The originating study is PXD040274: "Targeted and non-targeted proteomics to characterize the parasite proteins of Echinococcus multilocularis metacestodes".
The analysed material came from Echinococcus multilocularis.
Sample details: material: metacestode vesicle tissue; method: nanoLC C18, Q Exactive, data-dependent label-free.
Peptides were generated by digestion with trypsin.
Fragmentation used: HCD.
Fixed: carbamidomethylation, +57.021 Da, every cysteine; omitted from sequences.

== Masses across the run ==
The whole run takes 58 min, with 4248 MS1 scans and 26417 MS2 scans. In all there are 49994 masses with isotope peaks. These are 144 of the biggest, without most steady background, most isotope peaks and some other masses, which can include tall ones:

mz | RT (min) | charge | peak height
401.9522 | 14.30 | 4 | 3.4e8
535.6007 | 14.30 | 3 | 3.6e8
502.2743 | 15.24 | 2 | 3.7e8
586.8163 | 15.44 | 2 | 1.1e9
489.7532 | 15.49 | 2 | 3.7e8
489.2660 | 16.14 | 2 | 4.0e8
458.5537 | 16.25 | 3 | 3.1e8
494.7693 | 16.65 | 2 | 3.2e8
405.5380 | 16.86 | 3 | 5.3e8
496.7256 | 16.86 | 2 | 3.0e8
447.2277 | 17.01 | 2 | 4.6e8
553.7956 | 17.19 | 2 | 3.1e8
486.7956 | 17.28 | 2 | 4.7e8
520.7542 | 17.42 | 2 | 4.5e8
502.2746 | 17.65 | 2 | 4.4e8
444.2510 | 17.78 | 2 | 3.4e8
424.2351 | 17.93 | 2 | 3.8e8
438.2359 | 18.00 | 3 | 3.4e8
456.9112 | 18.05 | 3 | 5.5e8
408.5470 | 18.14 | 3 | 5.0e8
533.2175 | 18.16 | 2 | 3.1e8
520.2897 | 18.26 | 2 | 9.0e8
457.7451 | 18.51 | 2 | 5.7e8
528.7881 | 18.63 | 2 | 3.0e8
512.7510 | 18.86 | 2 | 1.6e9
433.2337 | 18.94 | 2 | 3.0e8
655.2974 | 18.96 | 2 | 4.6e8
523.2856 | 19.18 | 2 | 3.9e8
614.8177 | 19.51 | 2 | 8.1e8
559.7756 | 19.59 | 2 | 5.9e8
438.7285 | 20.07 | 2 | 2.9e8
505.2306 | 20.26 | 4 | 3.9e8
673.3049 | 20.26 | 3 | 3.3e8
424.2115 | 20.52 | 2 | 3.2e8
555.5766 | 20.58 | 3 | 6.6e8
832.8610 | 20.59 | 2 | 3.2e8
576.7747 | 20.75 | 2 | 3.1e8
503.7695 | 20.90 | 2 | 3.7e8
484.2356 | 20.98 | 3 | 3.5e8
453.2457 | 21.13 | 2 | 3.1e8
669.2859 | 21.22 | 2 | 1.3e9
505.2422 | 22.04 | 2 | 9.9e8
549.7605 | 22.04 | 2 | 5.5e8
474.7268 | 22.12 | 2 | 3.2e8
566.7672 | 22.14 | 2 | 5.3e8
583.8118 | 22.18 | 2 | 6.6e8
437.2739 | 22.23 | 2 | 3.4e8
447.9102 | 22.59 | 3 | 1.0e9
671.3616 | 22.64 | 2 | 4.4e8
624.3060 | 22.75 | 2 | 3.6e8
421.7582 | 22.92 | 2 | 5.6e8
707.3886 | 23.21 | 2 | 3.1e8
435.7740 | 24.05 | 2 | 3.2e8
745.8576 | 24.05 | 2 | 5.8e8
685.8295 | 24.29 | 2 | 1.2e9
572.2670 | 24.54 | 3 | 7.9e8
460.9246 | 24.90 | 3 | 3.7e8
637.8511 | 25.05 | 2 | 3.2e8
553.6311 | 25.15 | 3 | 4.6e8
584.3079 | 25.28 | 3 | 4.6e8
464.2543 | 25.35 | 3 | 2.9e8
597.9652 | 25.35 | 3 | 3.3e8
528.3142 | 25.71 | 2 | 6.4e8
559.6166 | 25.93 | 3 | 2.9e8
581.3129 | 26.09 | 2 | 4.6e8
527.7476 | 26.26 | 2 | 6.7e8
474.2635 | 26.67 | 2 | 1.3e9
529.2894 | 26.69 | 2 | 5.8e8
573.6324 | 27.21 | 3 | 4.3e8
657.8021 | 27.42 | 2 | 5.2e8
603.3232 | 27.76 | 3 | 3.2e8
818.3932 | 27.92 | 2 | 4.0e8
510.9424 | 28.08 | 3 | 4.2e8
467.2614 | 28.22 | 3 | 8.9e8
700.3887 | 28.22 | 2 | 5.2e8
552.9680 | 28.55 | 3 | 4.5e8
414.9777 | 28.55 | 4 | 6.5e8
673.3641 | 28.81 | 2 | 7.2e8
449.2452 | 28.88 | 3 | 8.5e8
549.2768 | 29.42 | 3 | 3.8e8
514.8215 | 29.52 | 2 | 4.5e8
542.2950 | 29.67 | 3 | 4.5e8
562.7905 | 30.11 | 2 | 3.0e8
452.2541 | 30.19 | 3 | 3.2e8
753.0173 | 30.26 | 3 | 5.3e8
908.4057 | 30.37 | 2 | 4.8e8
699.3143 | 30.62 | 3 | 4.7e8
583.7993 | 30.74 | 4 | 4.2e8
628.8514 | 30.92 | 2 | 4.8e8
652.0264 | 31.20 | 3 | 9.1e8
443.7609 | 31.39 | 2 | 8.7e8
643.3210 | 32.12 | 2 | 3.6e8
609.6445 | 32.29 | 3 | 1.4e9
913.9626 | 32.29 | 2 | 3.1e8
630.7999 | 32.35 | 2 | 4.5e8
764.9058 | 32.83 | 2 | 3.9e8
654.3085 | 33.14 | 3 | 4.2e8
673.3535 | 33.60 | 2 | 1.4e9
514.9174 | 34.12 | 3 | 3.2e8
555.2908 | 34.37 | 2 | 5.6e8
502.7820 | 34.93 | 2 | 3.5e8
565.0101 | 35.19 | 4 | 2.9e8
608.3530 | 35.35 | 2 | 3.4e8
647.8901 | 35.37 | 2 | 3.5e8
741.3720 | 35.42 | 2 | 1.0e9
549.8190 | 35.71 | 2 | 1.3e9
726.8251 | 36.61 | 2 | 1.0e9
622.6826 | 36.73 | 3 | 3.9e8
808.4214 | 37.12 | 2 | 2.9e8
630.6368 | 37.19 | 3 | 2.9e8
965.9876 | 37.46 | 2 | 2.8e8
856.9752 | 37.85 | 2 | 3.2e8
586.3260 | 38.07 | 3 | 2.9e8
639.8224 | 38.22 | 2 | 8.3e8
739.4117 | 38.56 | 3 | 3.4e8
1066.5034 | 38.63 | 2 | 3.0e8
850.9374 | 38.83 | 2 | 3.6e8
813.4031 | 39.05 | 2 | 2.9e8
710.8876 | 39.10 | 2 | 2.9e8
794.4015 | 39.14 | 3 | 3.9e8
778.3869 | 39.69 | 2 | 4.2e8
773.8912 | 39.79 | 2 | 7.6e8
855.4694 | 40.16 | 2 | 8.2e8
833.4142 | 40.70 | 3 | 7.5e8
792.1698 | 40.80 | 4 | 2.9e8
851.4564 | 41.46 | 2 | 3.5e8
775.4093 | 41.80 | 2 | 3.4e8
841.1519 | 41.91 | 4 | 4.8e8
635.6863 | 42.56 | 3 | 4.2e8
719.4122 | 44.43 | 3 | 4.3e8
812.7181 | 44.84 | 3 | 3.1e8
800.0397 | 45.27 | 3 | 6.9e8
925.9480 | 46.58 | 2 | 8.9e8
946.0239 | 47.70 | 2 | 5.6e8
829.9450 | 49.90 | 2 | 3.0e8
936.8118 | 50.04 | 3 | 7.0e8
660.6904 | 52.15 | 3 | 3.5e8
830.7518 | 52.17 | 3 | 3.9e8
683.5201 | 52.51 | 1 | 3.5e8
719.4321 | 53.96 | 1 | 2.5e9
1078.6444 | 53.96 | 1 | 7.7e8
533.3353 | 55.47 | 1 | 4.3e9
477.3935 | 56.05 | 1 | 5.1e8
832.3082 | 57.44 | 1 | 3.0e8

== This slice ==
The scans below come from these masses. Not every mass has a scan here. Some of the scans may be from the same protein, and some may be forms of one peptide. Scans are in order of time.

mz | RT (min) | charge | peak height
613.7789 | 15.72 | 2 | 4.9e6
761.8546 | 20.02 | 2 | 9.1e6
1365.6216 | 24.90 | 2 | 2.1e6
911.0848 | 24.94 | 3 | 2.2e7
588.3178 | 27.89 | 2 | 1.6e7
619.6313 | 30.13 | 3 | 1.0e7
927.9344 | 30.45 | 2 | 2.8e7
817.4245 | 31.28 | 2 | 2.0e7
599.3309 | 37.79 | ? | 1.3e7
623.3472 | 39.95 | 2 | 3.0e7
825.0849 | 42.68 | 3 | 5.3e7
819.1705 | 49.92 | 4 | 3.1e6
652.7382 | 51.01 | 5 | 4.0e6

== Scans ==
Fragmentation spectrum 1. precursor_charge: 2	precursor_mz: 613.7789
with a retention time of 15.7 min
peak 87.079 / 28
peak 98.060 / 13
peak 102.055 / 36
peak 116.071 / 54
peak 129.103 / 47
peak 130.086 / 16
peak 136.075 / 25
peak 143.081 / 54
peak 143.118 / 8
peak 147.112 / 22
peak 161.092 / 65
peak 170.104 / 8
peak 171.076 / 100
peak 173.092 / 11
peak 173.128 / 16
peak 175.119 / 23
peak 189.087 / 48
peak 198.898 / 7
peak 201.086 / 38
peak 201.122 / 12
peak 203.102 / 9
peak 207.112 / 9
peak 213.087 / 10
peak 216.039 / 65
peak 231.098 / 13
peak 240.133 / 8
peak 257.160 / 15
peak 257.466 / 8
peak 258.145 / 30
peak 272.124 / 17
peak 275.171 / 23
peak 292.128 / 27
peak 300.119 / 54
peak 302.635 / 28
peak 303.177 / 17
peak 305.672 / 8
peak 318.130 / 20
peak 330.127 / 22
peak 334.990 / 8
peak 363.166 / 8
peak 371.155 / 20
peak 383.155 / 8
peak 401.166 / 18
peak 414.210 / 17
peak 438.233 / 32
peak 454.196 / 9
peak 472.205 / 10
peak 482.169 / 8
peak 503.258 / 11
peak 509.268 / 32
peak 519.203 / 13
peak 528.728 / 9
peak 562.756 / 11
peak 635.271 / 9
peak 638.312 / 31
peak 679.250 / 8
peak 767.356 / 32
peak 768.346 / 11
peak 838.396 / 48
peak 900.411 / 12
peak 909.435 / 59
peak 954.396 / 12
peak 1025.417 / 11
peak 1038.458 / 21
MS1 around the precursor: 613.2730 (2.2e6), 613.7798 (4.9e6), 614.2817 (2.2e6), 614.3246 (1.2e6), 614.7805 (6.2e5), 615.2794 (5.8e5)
Peak assignments: 147.112 y1 +K, 275.171 y2 +Q, 438.233 y3 +Y, 509.268 y4 +A, 638.312 y5 +E, 767.356 y6 +E, 838.396 y7 +A, 909.435 y8 +A, 1038.458 y9 +E, 189.087 b2 +ST, 318.130 b3 +E, 129.103 y1-18, 130.086 y1-17, 257.160 y2-18, 258.145 y2-17, 171.076 b2-18, 300.119 b3-18, 371.155 b4-18, 161.092 a2, 143.081 int AA, 173.092 int EA-28, 201.086 int EA, 203.102 int TE-28, 213.087 int TE-18, 231.098 int TE, 272.124 int EAA, 292.128 int YQ, 330.127 int AEE, 363.166 int AYQ, 401.166 int EAAE, 102.055 E immonium, 136.075 Y immonium
Assignment: STEAAEEAYQK
Confidence: secure

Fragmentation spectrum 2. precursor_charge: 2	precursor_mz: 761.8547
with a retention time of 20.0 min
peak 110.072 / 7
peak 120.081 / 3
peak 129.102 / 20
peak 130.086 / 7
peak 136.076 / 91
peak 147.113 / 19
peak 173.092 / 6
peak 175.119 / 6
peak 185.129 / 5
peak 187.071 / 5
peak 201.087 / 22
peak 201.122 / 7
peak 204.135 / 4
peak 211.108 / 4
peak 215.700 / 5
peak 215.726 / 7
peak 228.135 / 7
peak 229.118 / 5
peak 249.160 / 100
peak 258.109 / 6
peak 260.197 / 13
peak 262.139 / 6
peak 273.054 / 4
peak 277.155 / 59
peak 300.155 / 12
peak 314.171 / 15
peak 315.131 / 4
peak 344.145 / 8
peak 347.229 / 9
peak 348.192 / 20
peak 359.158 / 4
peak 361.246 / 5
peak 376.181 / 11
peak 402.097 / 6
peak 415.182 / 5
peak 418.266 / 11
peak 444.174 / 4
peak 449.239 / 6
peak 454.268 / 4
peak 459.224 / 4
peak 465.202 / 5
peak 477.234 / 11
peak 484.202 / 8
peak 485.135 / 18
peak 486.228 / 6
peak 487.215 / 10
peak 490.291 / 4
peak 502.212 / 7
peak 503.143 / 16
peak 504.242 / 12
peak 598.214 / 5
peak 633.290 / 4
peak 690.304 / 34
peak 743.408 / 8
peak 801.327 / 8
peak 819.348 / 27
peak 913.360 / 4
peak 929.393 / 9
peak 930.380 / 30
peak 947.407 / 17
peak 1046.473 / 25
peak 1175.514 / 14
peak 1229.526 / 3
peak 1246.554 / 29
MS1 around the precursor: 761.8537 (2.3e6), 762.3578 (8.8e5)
Peak assignments: 147.113 y1 +K, 262.139 y2 +D, 376.181 y3 +N, 504.242 y4 +Q, 633.290 y5 +E, 690.304 y6 +G, 819.348 y7 +E, 947.407 y8 +Q, 1046.473 y9 +V, 1175.514 y10 +E, 1246.554 y11 +A, 277.155 b2 +YL, 348.192 b3 +A, 477.234 b4 +E, 129.102 y1-18, 130.086 y1-17, 359.158 y3-17, 486.228 y4-18, 487.215 y4-17, 929.393 y8-18, 930.380 y8-17, 465.202 y8-18(2+), 1229.526 y11-17, 459.224 b4-18, 249.160 a2, 449.239 a4, 173.092 int AE-28, 185.129 int LA, 187.071 int EG, 201.087 int AE, 201.122 int EV-28, 211.108 int EV-18, 228.135 int VQ, 229.118 int EV, 258.109 int QE, 300.155 int AEV, 314.171 int LAE, 315.131 int QEG, 444.174 int QEGE, 136.076 Y immonium
Assignment: YLAEVQEGEQNDK
Confidence: secure

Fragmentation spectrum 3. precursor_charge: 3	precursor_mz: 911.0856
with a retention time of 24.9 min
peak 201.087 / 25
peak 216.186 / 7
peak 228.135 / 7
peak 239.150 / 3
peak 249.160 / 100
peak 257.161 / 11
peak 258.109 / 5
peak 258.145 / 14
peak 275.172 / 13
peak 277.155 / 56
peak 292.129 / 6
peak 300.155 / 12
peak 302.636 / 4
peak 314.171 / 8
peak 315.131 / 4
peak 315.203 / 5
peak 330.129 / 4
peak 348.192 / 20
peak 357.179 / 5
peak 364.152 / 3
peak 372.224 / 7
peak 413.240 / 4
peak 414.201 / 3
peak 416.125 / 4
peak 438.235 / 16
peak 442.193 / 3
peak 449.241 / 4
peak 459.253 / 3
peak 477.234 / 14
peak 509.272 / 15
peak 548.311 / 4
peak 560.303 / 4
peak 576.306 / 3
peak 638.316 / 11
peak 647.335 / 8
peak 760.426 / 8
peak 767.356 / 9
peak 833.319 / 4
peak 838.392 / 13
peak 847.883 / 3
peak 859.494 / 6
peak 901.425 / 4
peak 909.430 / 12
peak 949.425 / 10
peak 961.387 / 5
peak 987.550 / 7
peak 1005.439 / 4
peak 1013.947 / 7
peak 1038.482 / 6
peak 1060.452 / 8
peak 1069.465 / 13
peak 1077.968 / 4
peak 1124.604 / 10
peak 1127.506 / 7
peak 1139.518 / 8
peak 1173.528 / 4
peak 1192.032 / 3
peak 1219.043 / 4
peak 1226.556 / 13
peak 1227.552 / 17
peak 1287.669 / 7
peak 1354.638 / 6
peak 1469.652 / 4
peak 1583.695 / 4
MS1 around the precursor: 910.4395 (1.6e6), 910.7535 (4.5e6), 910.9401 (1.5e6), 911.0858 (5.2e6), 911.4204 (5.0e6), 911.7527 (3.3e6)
Peak assignments: 275.172 y2 +QK, 438.235 y3 +Y, 509.272 y4 +A, 638.316 y5 +E, 767.356 y6 +E, 838.392 y7 +A, 909.430 y8 +A, 1038.482 y9 +E, 1139.518 y10 +T, 1226.556 y11 +S, 1354.638 y12 +K, 949.425 y17(2+), 1013.947 y18(2+) +E, 1077.968 y19(2+) +Q, 1127.506 y20(2+) +V, 1192.032 y21(2+) +E, 1227.552 y22(2+) +A, 277.155 b2 +YL, 348.192 b3 +A, 477.234 b4 +E, 576.306 b5 +V, 257.161 y2-18, 258.145 y2-17, 847.883 y15-17(2+), 1005.439 y18-17(2+), 1069.465 y19-17(2+), 1219.043 y22-17(2+), 249.160 a2, 449.241 a4, 548.311 a5, 201.087 int AE, 228.135 int VQ, 258.109 int QE, 292.129 int YQ, 300.155 int AEV, 314.171 int LAE, 315.131 int QEG, 330.129 int AEE, 357.179 int EVQ, 364.152 int EAY, 413.240 int LAEV, 414.201 int VQEG
Assignment: YLAEVQEGEQNDKSTEAAEEAYQK as its M+1 isotope
Confidence: secure

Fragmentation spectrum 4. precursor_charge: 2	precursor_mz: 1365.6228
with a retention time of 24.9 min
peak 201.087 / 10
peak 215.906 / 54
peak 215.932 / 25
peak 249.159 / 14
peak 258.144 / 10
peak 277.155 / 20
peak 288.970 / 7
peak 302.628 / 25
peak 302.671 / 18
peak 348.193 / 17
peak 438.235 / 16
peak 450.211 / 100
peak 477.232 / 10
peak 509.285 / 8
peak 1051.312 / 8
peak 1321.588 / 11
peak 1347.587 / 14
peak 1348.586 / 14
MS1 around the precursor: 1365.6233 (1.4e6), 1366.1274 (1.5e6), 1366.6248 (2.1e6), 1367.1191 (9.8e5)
Against scan 2, the neutral mass is about 1207.54 Da heavier. Recurring here: that scan's b2, b3 and b4.
Peak assignments: 438.235 y3 +YQK, 277.155 b2 +YL, 348.193 b3 +A, 477.232 b4 +E, 258.144 y2-17, 249.159 a2
Assignment: YLAEVQEGEQNDKSTEAAEEAYQK
Confidence: uncertain

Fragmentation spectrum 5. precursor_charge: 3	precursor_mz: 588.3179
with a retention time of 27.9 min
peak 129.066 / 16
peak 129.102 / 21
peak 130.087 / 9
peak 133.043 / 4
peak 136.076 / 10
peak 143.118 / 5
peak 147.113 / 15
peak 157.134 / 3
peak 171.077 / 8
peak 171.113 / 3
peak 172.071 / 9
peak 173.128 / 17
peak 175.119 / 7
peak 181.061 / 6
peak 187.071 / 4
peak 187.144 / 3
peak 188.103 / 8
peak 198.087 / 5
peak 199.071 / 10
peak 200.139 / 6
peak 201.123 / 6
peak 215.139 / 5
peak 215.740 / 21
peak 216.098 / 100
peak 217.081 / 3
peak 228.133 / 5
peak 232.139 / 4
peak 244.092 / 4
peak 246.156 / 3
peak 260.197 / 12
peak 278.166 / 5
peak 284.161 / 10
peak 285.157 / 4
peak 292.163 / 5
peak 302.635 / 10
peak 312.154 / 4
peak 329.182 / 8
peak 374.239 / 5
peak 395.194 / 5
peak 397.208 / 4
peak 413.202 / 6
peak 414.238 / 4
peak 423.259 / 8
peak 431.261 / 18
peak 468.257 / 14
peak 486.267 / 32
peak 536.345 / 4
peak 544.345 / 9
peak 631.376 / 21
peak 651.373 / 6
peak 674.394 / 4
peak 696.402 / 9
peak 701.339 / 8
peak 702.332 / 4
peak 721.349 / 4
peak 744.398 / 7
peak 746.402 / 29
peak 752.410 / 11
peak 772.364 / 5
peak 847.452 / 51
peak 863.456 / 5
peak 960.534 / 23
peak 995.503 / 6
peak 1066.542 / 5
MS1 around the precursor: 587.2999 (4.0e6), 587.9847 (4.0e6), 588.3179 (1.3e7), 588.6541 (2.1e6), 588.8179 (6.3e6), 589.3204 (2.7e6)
Peak assignments: 147.113 y1 +K, 260.197 y2 +L, 423.259 y3 +Y, 536.345 y4 +I, 651.373 y5 +D, 752.410 y6 +T, 995.503 y8 +DQ, 1066.542 y9 +A, 486.267 b5, 292.163 b6(2+) +P, 696.402 b7 +L, 129.102 y1-18, 130.087 y1-17, 863.456 y7-17, 744.398 y14-18(2+), 468.257 b5-18, 397.208 int PLAD, 136.076 Y immonium
Assignment: KQAGTPLADQTDIYLK as its M+1 isotope
Confidence: secure

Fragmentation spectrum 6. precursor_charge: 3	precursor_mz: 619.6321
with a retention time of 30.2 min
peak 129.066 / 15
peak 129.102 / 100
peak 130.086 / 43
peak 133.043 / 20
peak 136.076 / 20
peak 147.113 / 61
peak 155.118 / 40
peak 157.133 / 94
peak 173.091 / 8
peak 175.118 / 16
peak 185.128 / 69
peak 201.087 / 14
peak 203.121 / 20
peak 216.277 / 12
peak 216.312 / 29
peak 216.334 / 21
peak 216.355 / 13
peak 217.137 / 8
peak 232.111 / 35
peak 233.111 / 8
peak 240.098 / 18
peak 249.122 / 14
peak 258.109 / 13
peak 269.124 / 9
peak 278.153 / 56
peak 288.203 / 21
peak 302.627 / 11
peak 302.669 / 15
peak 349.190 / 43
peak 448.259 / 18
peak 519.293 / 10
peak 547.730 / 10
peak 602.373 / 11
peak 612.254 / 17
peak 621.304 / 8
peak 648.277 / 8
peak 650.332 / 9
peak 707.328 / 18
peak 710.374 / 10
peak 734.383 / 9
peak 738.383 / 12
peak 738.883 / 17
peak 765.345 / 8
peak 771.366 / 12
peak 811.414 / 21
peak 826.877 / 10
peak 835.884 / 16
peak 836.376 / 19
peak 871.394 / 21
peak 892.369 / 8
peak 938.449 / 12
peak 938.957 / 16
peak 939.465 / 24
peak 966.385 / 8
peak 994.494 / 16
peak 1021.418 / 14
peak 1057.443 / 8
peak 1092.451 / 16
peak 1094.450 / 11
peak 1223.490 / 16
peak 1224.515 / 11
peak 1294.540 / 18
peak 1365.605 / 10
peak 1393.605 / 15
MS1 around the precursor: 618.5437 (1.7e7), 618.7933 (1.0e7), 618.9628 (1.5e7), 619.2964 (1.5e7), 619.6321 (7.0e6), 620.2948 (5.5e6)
Peak assignments: 147.113 y1 +K, 278.153 y2 +M, 349.190 y3 +A, 448.259 y4 +V, 519.293 y5 +A, 650.332 y6 +M, 707.328 y12(2+), 835.884 y14(2+) +EQ, 871.394 y15(2+) +A, 185.128 b2 +LA, 129.102 y1-18, 130.086 y1-17, 826.877 y14-18(2+), 157.133 a2, 136.076 Y immonium
Assignment: LAEQAERYEDMAVAMK as its M+2 isotope
Confidence: secure

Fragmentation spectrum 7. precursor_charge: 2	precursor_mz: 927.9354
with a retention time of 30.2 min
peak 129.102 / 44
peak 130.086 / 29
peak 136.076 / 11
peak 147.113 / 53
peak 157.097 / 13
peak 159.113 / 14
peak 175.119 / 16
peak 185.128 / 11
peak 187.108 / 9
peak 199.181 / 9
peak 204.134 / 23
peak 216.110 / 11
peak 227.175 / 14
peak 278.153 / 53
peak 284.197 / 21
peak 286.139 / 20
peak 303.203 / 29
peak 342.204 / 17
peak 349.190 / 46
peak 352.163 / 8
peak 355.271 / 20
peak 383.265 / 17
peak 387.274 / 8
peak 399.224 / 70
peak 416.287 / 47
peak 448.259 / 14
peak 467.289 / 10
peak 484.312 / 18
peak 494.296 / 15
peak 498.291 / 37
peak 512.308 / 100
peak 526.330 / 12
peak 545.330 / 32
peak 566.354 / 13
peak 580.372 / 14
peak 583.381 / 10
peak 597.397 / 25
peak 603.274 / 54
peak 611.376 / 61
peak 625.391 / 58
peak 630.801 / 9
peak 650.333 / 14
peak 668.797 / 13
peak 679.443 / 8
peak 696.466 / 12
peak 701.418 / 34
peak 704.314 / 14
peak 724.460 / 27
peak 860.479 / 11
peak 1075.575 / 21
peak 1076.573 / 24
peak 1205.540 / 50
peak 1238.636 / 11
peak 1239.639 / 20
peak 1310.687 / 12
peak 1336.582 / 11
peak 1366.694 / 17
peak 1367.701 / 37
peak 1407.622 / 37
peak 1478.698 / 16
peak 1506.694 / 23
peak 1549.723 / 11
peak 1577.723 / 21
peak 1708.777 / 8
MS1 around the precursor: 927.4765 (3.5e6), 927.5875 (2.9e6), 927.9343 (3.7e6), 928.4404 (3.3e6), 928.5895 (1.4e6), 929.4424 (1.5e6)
Peak assignments: 147.113 y1 +K, 278.153 y2 +M, 349.190 y3 +A, 448.259 y4 +V, 650.333 y6 +MA, 185.128 b2 +LA, 1205.540 b10, 603.274 b10(2+), 1336.582 b11 +M, 668.797 b11(2+), 1407.622 b12 +A, 704.314 b12(2+), 1506.694 b13 +V, 1577.723 b14 +A, 1708.777 b15 +M, 129.102 y1-18, 130.086 y1-17, 1478.698 a13, 1549.723 a14, 136.076 Y immonium
Assignment: LAEQAERYEDMAVAMK
Confidence: probable
Looks chimeric with: SVGGSVGAYSQSTGVELVR, charge 2, m/z 926.97; its peaks: 175.119 y1, 187.108 b2, 387.274 y3, 860.479 y8, 1075.575 y10, 1238.636 y11, 1366.694 y13

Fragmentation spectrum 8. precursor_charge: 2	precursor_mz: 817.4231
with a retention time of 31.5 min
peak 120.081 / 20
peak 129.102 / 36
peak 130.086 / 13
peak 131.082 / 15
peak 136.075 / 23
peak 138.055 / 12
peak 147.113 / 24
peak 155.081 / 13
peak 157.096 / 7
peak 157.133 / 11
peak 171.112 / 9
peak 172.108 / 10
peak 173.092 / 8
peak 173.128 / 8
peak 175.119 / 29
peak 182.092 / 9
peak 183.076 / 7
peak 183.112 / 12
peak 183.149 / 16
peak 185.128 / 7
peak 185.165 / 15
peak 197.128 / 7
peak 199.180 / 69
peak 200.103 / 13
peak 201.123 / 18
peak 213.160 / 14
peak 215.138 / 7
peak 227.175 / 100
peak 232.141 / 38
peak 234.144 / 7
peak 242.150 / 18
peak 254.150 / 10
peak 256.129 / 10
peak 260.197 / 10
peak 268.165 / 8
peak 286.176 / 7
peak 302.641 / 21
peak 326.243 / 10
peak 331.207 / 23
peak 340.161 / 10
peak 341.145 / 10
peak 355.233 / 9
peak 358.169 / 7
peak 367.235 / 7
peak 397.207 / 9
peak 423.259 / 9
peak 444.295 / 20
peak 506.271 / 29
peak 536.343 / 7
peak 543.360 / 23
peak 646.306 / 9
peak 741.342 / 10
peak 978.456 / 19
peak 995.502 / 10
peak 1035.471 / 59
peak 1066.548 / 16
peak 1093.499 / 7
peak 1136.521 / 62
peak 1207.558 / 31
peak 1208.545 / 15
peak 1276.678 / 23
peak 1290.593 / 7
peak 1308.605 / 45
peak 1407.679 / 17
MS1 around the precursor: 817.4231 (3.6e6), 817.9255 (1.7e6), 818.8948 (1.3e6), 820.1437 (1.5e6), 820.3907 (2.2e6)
Peak assignments: 147.113 y1 +K, 260.197 y2 +L, 423.259 y3 +Y, 536.343 y4 +I, 995.502 y8, 1066.548 y9 +A, 1276.678 y11 +PL, 200.103 b2 +QA, 358.169 b4 +GT, 129.102 y1-18, 130.086 y1-17, 182.092 b2-18, 183.076 b2-17, 340.161 b4-18, 341.145 b4-17, 172.108 a2, 136.075 Y immonium
Assignment: QAGTPLADQTDIYLK
Confidence: secure

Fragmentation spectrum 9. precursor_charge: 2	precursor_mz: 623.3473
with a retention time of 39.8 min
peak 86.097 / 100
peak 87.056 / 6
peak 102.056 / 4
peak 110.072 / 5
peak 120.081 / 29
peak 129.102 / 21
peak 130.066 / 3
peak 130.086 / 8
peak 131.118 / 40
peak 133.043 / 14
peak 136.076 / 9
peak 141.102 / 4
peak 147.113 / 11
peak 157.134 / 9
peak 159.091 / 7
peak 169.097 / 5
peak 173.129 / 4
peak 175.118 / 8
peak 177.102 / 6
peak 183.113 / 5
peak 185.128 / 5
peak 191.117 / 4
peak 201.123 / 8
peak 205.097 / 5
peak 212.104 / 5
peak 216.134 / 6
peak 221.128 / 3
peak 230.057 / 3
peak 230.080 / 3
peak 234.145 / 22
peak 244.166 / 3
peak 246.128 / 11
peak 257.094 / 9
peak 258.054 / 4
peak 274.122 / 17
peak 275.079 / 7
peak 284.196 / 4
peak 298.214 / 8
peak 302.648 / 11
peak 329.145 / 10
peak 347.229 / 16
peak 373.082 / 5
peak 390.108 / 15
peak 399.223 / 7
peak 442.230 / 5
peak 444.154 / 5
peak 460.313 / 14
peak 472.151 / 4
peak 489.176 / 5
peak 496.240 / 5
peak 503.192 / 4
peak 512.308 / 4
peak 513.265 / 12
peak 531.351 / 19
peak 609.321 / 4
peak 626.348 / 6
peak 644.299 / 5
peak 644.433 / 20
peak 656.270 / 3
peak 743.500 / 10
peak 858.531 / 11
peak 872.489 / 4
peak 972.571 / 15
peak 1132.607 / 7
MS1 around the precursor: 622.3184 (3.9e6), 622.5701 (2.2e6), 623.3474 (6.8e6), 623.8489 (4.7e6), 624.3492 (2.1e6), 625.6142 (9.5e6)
Peak assignments: 147.113 y1 +K, 234.145 y2 +S, 347.229 y3 +L, 460.313 y4 +L, 531.351 y5 +A, 644.433 y6 +L, 743.500 y7 +V, 858.531 y8 +D, 972.571 y9 +N, 1132.607 y10 +C, 274.122 b2 +IC, 503.192 b4 +ND, 129.102 y1-18, 130.086 y1-17, 216.134 y2-18, 246.128 a2, 157.134 int LA-28, 173.129 int LS-28, 183.113 int LS-18, 185.128 int LA, 201.123 int LS, 275.079 int CN, 284.196 int VLA, 298.214 int LAL, 329.145 int NDV, 390.108 int CND, 399.223 int DVLA, 442.230 int NDVL, 489.176 int CNDV, 86.097 L/I immonium, 87.056 N immonium, 133.043 C(cam) immonium
Assignment: ICNDVLALLSK
Confidence: secure

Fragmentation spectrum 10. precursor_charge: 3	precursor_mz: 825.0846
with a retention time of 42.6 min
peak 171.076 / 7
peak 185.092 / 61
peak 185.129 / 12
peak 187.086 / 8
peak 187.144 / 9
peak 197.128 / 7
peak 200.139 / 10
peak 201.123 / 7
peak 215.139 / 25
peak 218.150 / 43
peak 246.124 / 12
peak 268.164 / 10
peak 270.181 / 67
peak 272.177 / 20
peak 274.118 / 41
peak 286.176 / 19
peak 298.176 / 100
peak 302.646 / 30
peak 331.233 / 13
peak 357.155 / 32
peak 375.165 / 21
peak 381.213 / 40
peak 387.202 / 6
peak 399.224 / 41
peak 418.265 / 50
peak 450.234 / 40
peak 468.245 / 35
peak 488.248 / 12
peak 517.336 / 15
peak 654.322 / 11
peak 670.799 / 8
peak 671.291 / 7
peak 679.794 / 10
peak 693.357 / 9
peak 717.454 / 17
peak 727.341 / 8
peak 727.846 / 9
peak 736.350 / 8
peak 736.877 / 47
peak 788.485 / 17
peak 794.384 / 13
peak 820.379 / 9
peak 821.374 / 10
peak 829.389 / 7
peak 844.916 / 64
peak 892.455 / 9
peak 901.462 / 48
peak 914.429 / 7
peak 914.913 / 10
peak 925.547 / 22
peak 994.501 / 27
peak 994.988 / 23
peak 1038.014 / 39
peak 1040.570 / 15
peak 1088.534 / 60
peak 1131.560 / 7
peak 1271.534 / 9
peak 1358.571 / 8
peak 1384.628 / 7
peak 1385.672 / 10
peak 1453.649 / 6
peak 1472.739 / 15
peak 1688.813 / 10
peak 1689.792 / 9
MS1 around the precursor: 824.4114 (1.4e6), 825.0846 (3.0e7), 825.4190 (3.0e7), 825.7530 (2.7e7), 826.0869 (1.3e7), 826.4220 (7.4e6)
Peak assignments: 218.150 y2 +AK, 331.233 y3 +I, 418.265 y4 +S, 517.336 y5 +V, 717.454 y7 +SL, 788.485 y8 +A, 925.547 y9 +H, 1040.570 y10 +D, 693.357 y13(2+) +GCK, 1472.739 y14 +S, 736.877 y14(2+), 794.384 y15(2+) +D, 1688.813 y16 +T, 844.916 y16(2+), 901.462 y17(2+) +I, 994.501 y18(2+) +W, 1038.014 y19(2+) +S, 185.092 b2 +[Acetyl]-AA, 298.176 b3 +I, 399.224 b4 +T, 1088.534 b10, 200.139 y2-18, 201.123 y2-17, 892.455 y17-18(2+), 381.213 b4-18, 468.245 b5-18, 654.322 b6-18, 270.181 a3, 185.129 int AI, 187.144 int IT-28, 197.128 int IT-18, 215.139 int IT, 246.124 int SW-28, 268.164 int AIT-18, 274.118 int SW, 286.176 int AIT, 357.155 int TSW-18, 375.165 int TSW, 387.202 int SWI, 488.248 int ITSW
Assignment: [Acetyl]-AAITSWITDSGCKDHASLVSIAK
Confidence: secure

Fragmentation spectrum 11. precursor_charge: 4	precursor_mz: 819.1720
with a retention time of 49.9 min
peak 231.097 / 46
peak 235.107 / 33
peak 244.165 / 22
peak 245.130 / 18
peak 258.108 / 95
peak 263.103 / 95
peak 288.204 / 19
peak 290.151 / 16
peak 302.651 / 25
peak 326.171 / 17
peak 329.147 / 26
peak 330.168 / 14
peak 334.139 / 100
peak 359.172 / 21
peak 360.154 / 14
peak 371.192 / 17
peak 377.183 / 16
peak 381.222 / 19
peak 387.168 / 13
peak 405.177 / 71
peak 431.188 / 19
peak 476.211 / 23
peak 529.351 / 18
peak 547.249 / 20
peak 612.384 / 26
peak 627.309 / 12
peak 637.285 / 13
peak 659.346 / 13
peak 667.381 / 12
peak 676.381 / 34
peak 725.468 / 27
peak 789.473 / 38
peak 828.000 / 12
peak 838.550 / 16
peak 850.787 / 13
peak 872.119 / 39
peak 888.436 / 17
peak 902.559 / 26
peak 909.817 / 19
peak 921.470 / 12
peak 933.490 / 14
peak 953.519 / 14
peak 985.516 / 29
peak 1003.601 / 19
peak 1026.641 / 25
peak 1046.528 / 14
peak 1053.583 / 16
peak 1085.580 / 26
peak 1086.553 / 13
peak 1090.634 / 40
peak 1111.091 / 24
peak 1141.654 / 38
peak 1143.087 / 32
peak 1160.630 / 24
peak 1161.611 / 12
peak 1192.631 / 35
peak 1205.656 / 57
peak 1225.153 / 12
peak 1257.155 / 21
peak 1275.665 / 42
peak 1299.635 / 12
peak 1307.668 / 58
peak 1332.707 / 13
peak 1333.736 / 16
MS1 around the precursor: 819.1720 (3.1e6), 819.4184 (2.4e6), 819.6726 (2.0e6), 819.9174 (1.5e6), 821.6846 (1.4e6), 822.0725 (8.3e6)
Peak assignments: 288.204 y2 +LR, 529.351 y4 +QL, 676.381 y5 +M[Oxidation], 789.473 y6 +I, 902.559 y7 +L, 1003.601 y8 +T, 1090.634 y9 +S, 1205.656 y10 +D, 1333.736 y11 +K, 667.381 y11(2+), 921.470 y15(2+), 985.516 y16(2+) +K, 1085.580 y18(2+) +SI, 1143.087 y19(2+) +D, 1192.631 y20(2+) +V, 1257.155 y21(2+) +E, 1307.668 y22(2+) +T, 872.119 y22(3+), 909.817 y23(3+) +I, 933.490 y24(3+) +A, 290.151 b3 +AAF, 405.177 b4 +D, 476.211 b5 +A, 547.249 b6 +A, 1299.635 b24(2+), 612.384 y5-64, 659.346 y5-17, 725.468 y6-64, 838.550 y7-64, 1141.654 y10-64, 953.519 y16-64(2+), 1053.583 y18-64(2+), 1111.091 y19-64(2+), 1160.630 y20-64(2+), 1225.153 y21-64(2+), 1275.665 y22-64(2+), 387.168 b4-18, 377.183 a4, 231.097 int TE, 235.107 int FD-28, 258.108 int DAA, 263.103 int FD, 330.168 int TEV, 334.139 int AFD, 371.192 int DAAI
Assignment: AAFDAAITEVDSIKDETYKDSTLIM[Oxidation]QLLR
Confidence: secure

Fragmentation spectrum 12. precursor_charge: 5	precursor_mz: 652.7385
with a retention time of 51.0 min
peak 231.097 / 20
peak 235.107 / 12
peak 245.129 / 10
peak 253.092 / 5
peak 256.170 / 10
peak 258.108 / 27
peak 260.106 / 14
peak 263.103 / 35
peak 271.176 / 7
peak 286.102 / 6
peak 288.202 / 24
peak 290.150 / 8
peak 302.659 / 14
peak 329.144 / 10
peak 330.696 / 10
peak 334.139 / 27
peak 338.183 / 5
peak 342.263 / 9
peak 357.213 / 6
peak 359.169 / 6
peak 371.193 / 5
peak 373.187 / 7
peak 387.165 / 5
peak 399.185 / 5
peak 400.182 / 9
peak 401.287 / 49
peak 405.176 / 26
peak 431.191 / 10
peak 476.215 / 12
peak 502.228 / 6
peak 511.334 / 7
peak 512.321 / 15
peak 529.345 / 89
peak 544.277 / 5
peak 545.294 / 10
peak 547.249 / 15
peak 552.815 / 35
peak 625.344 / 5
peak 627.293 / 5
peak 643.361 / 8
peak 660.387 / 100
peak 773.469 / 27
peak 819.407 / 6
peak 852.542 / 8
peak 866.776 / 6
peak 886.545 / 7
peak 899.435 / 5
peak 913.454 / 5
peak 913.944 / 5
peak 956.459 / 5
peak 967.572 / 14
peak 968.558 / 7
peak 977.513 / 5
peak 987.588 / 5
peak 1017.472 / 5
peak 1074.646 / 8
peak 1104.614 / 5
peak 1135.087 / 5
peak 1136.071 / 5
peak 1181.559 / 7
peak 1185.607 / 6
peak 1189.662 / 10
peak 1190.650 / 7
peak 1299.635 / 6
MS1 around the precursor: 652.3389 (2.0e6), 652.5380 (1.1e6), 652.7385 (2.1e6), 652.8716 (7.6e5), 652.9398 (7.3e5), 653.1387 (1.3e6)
Peak assignments: 288.202 y2 +LR, 401.287 y3 +L, 529.345 y4 +Q, 660.387 y5 +M, 330.696 y5(2+), 773.469 y6 +I, 886.545 y7 +L, 987.588 y8 +T, 1074.646 y9 +S, 1189.662 y10 +D, 913.454 y15(2+), 977.513 y16(2+) +K, 1135.087 y19(2+) +DSI, 290.150 b3 +AAF, 405.176 b4 +D, 476.215 b5 +A, 547.249 b6 +A, 1299.635 b24(2+), 866.776 b24(3+), 271.176 y2-17, 511.334 y4-18, 512.321 y4-17, 643.361 y5-17, 387.165 b4-18, 231.097 int TE, 235.107 int FD-28, 245.129 int IM, 258.108 int DAA, 260.106 int MQ, 263.103 int FD, 334.139 int AFD, 357.213 int IKD, 371.193 int DAAI, 373.187 int IMQ
Assignment: AAFDAAITEVDSIKDETYKDSTLIMQLLR as its M+2 isotope
Confidence: secure

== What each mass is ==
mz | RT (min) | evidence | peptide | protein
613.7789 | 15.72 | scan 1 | STEAAEEAYQK | 14-3-3 protein homolog 2 (Q8MM75)
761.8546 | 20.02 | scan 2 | YLAEVQEGEQNDK | 14-3-3 protein homolog 2 (Q8MM75)
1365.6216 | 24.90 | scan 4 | YLAEVQEGEQNDKSTEAAEEAYQK (uncertain) | 14-3-3 protein homolog 2 (Q8MM75), if the peptide is right
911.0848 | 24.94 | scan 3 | YLAEVQEGEQNDKSTEAAEEAYQK as its M+1 isotope | 14-3-3 protein homolog 2 (Q8MM75)
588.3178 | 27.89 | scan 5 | KQAGTPLADQTDIYLK as its M+1 isotope | 14-3-3 protein homolog 2 (Q8MM75)
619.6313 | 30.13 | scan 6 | LAEQAERYEDMAVAMK as its M+2 isotope | 14-3-3 protein homolog 2 (Q8MM75)
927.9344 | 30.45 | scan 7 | LAEQAERYEDMAVAMK | 14-3-3 protein homolog 2 (Q8MM75)
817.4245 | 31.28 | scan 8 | QAGTPLADQTDIYLK | 14-3-3 protein homolog 2 (Q8MM75)
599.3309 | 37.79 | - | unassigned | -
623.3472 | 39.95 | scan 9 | ICNDVLALLSK | 14-3-3 protein homolog 2 (Q8MM75)
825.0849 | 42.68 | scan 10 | [Acetyl]-AAITSWITDSGCKDHASLVSIAK | 14-3-3 protein homolog 2 (Q8MM75)
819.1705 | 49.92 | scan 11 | AAFDAAITEVDSIKDETYKDSTLIM[Oxidation]QLLR | 14-3-3 protein homolog 2 (Q8MM75)
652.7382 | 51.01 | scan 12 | AAFDAAITEVDSIKDETYKDSTLIMQLLR as its M+2 isotope | 14-3-3 protein homolog 2 (Q8MM75)

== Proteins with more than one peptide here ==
- Scans 1, 2, 3, 5, 6, 7, 8, 9, 10, 11 and 12: 9 peptides of 14-3-3 protein homolog 2 (Q8MM75). These scans cover residues 2-40, 81-96, 105-115, 140-163 and 206-234 of its 248 residues. Scan 4 may belong here too.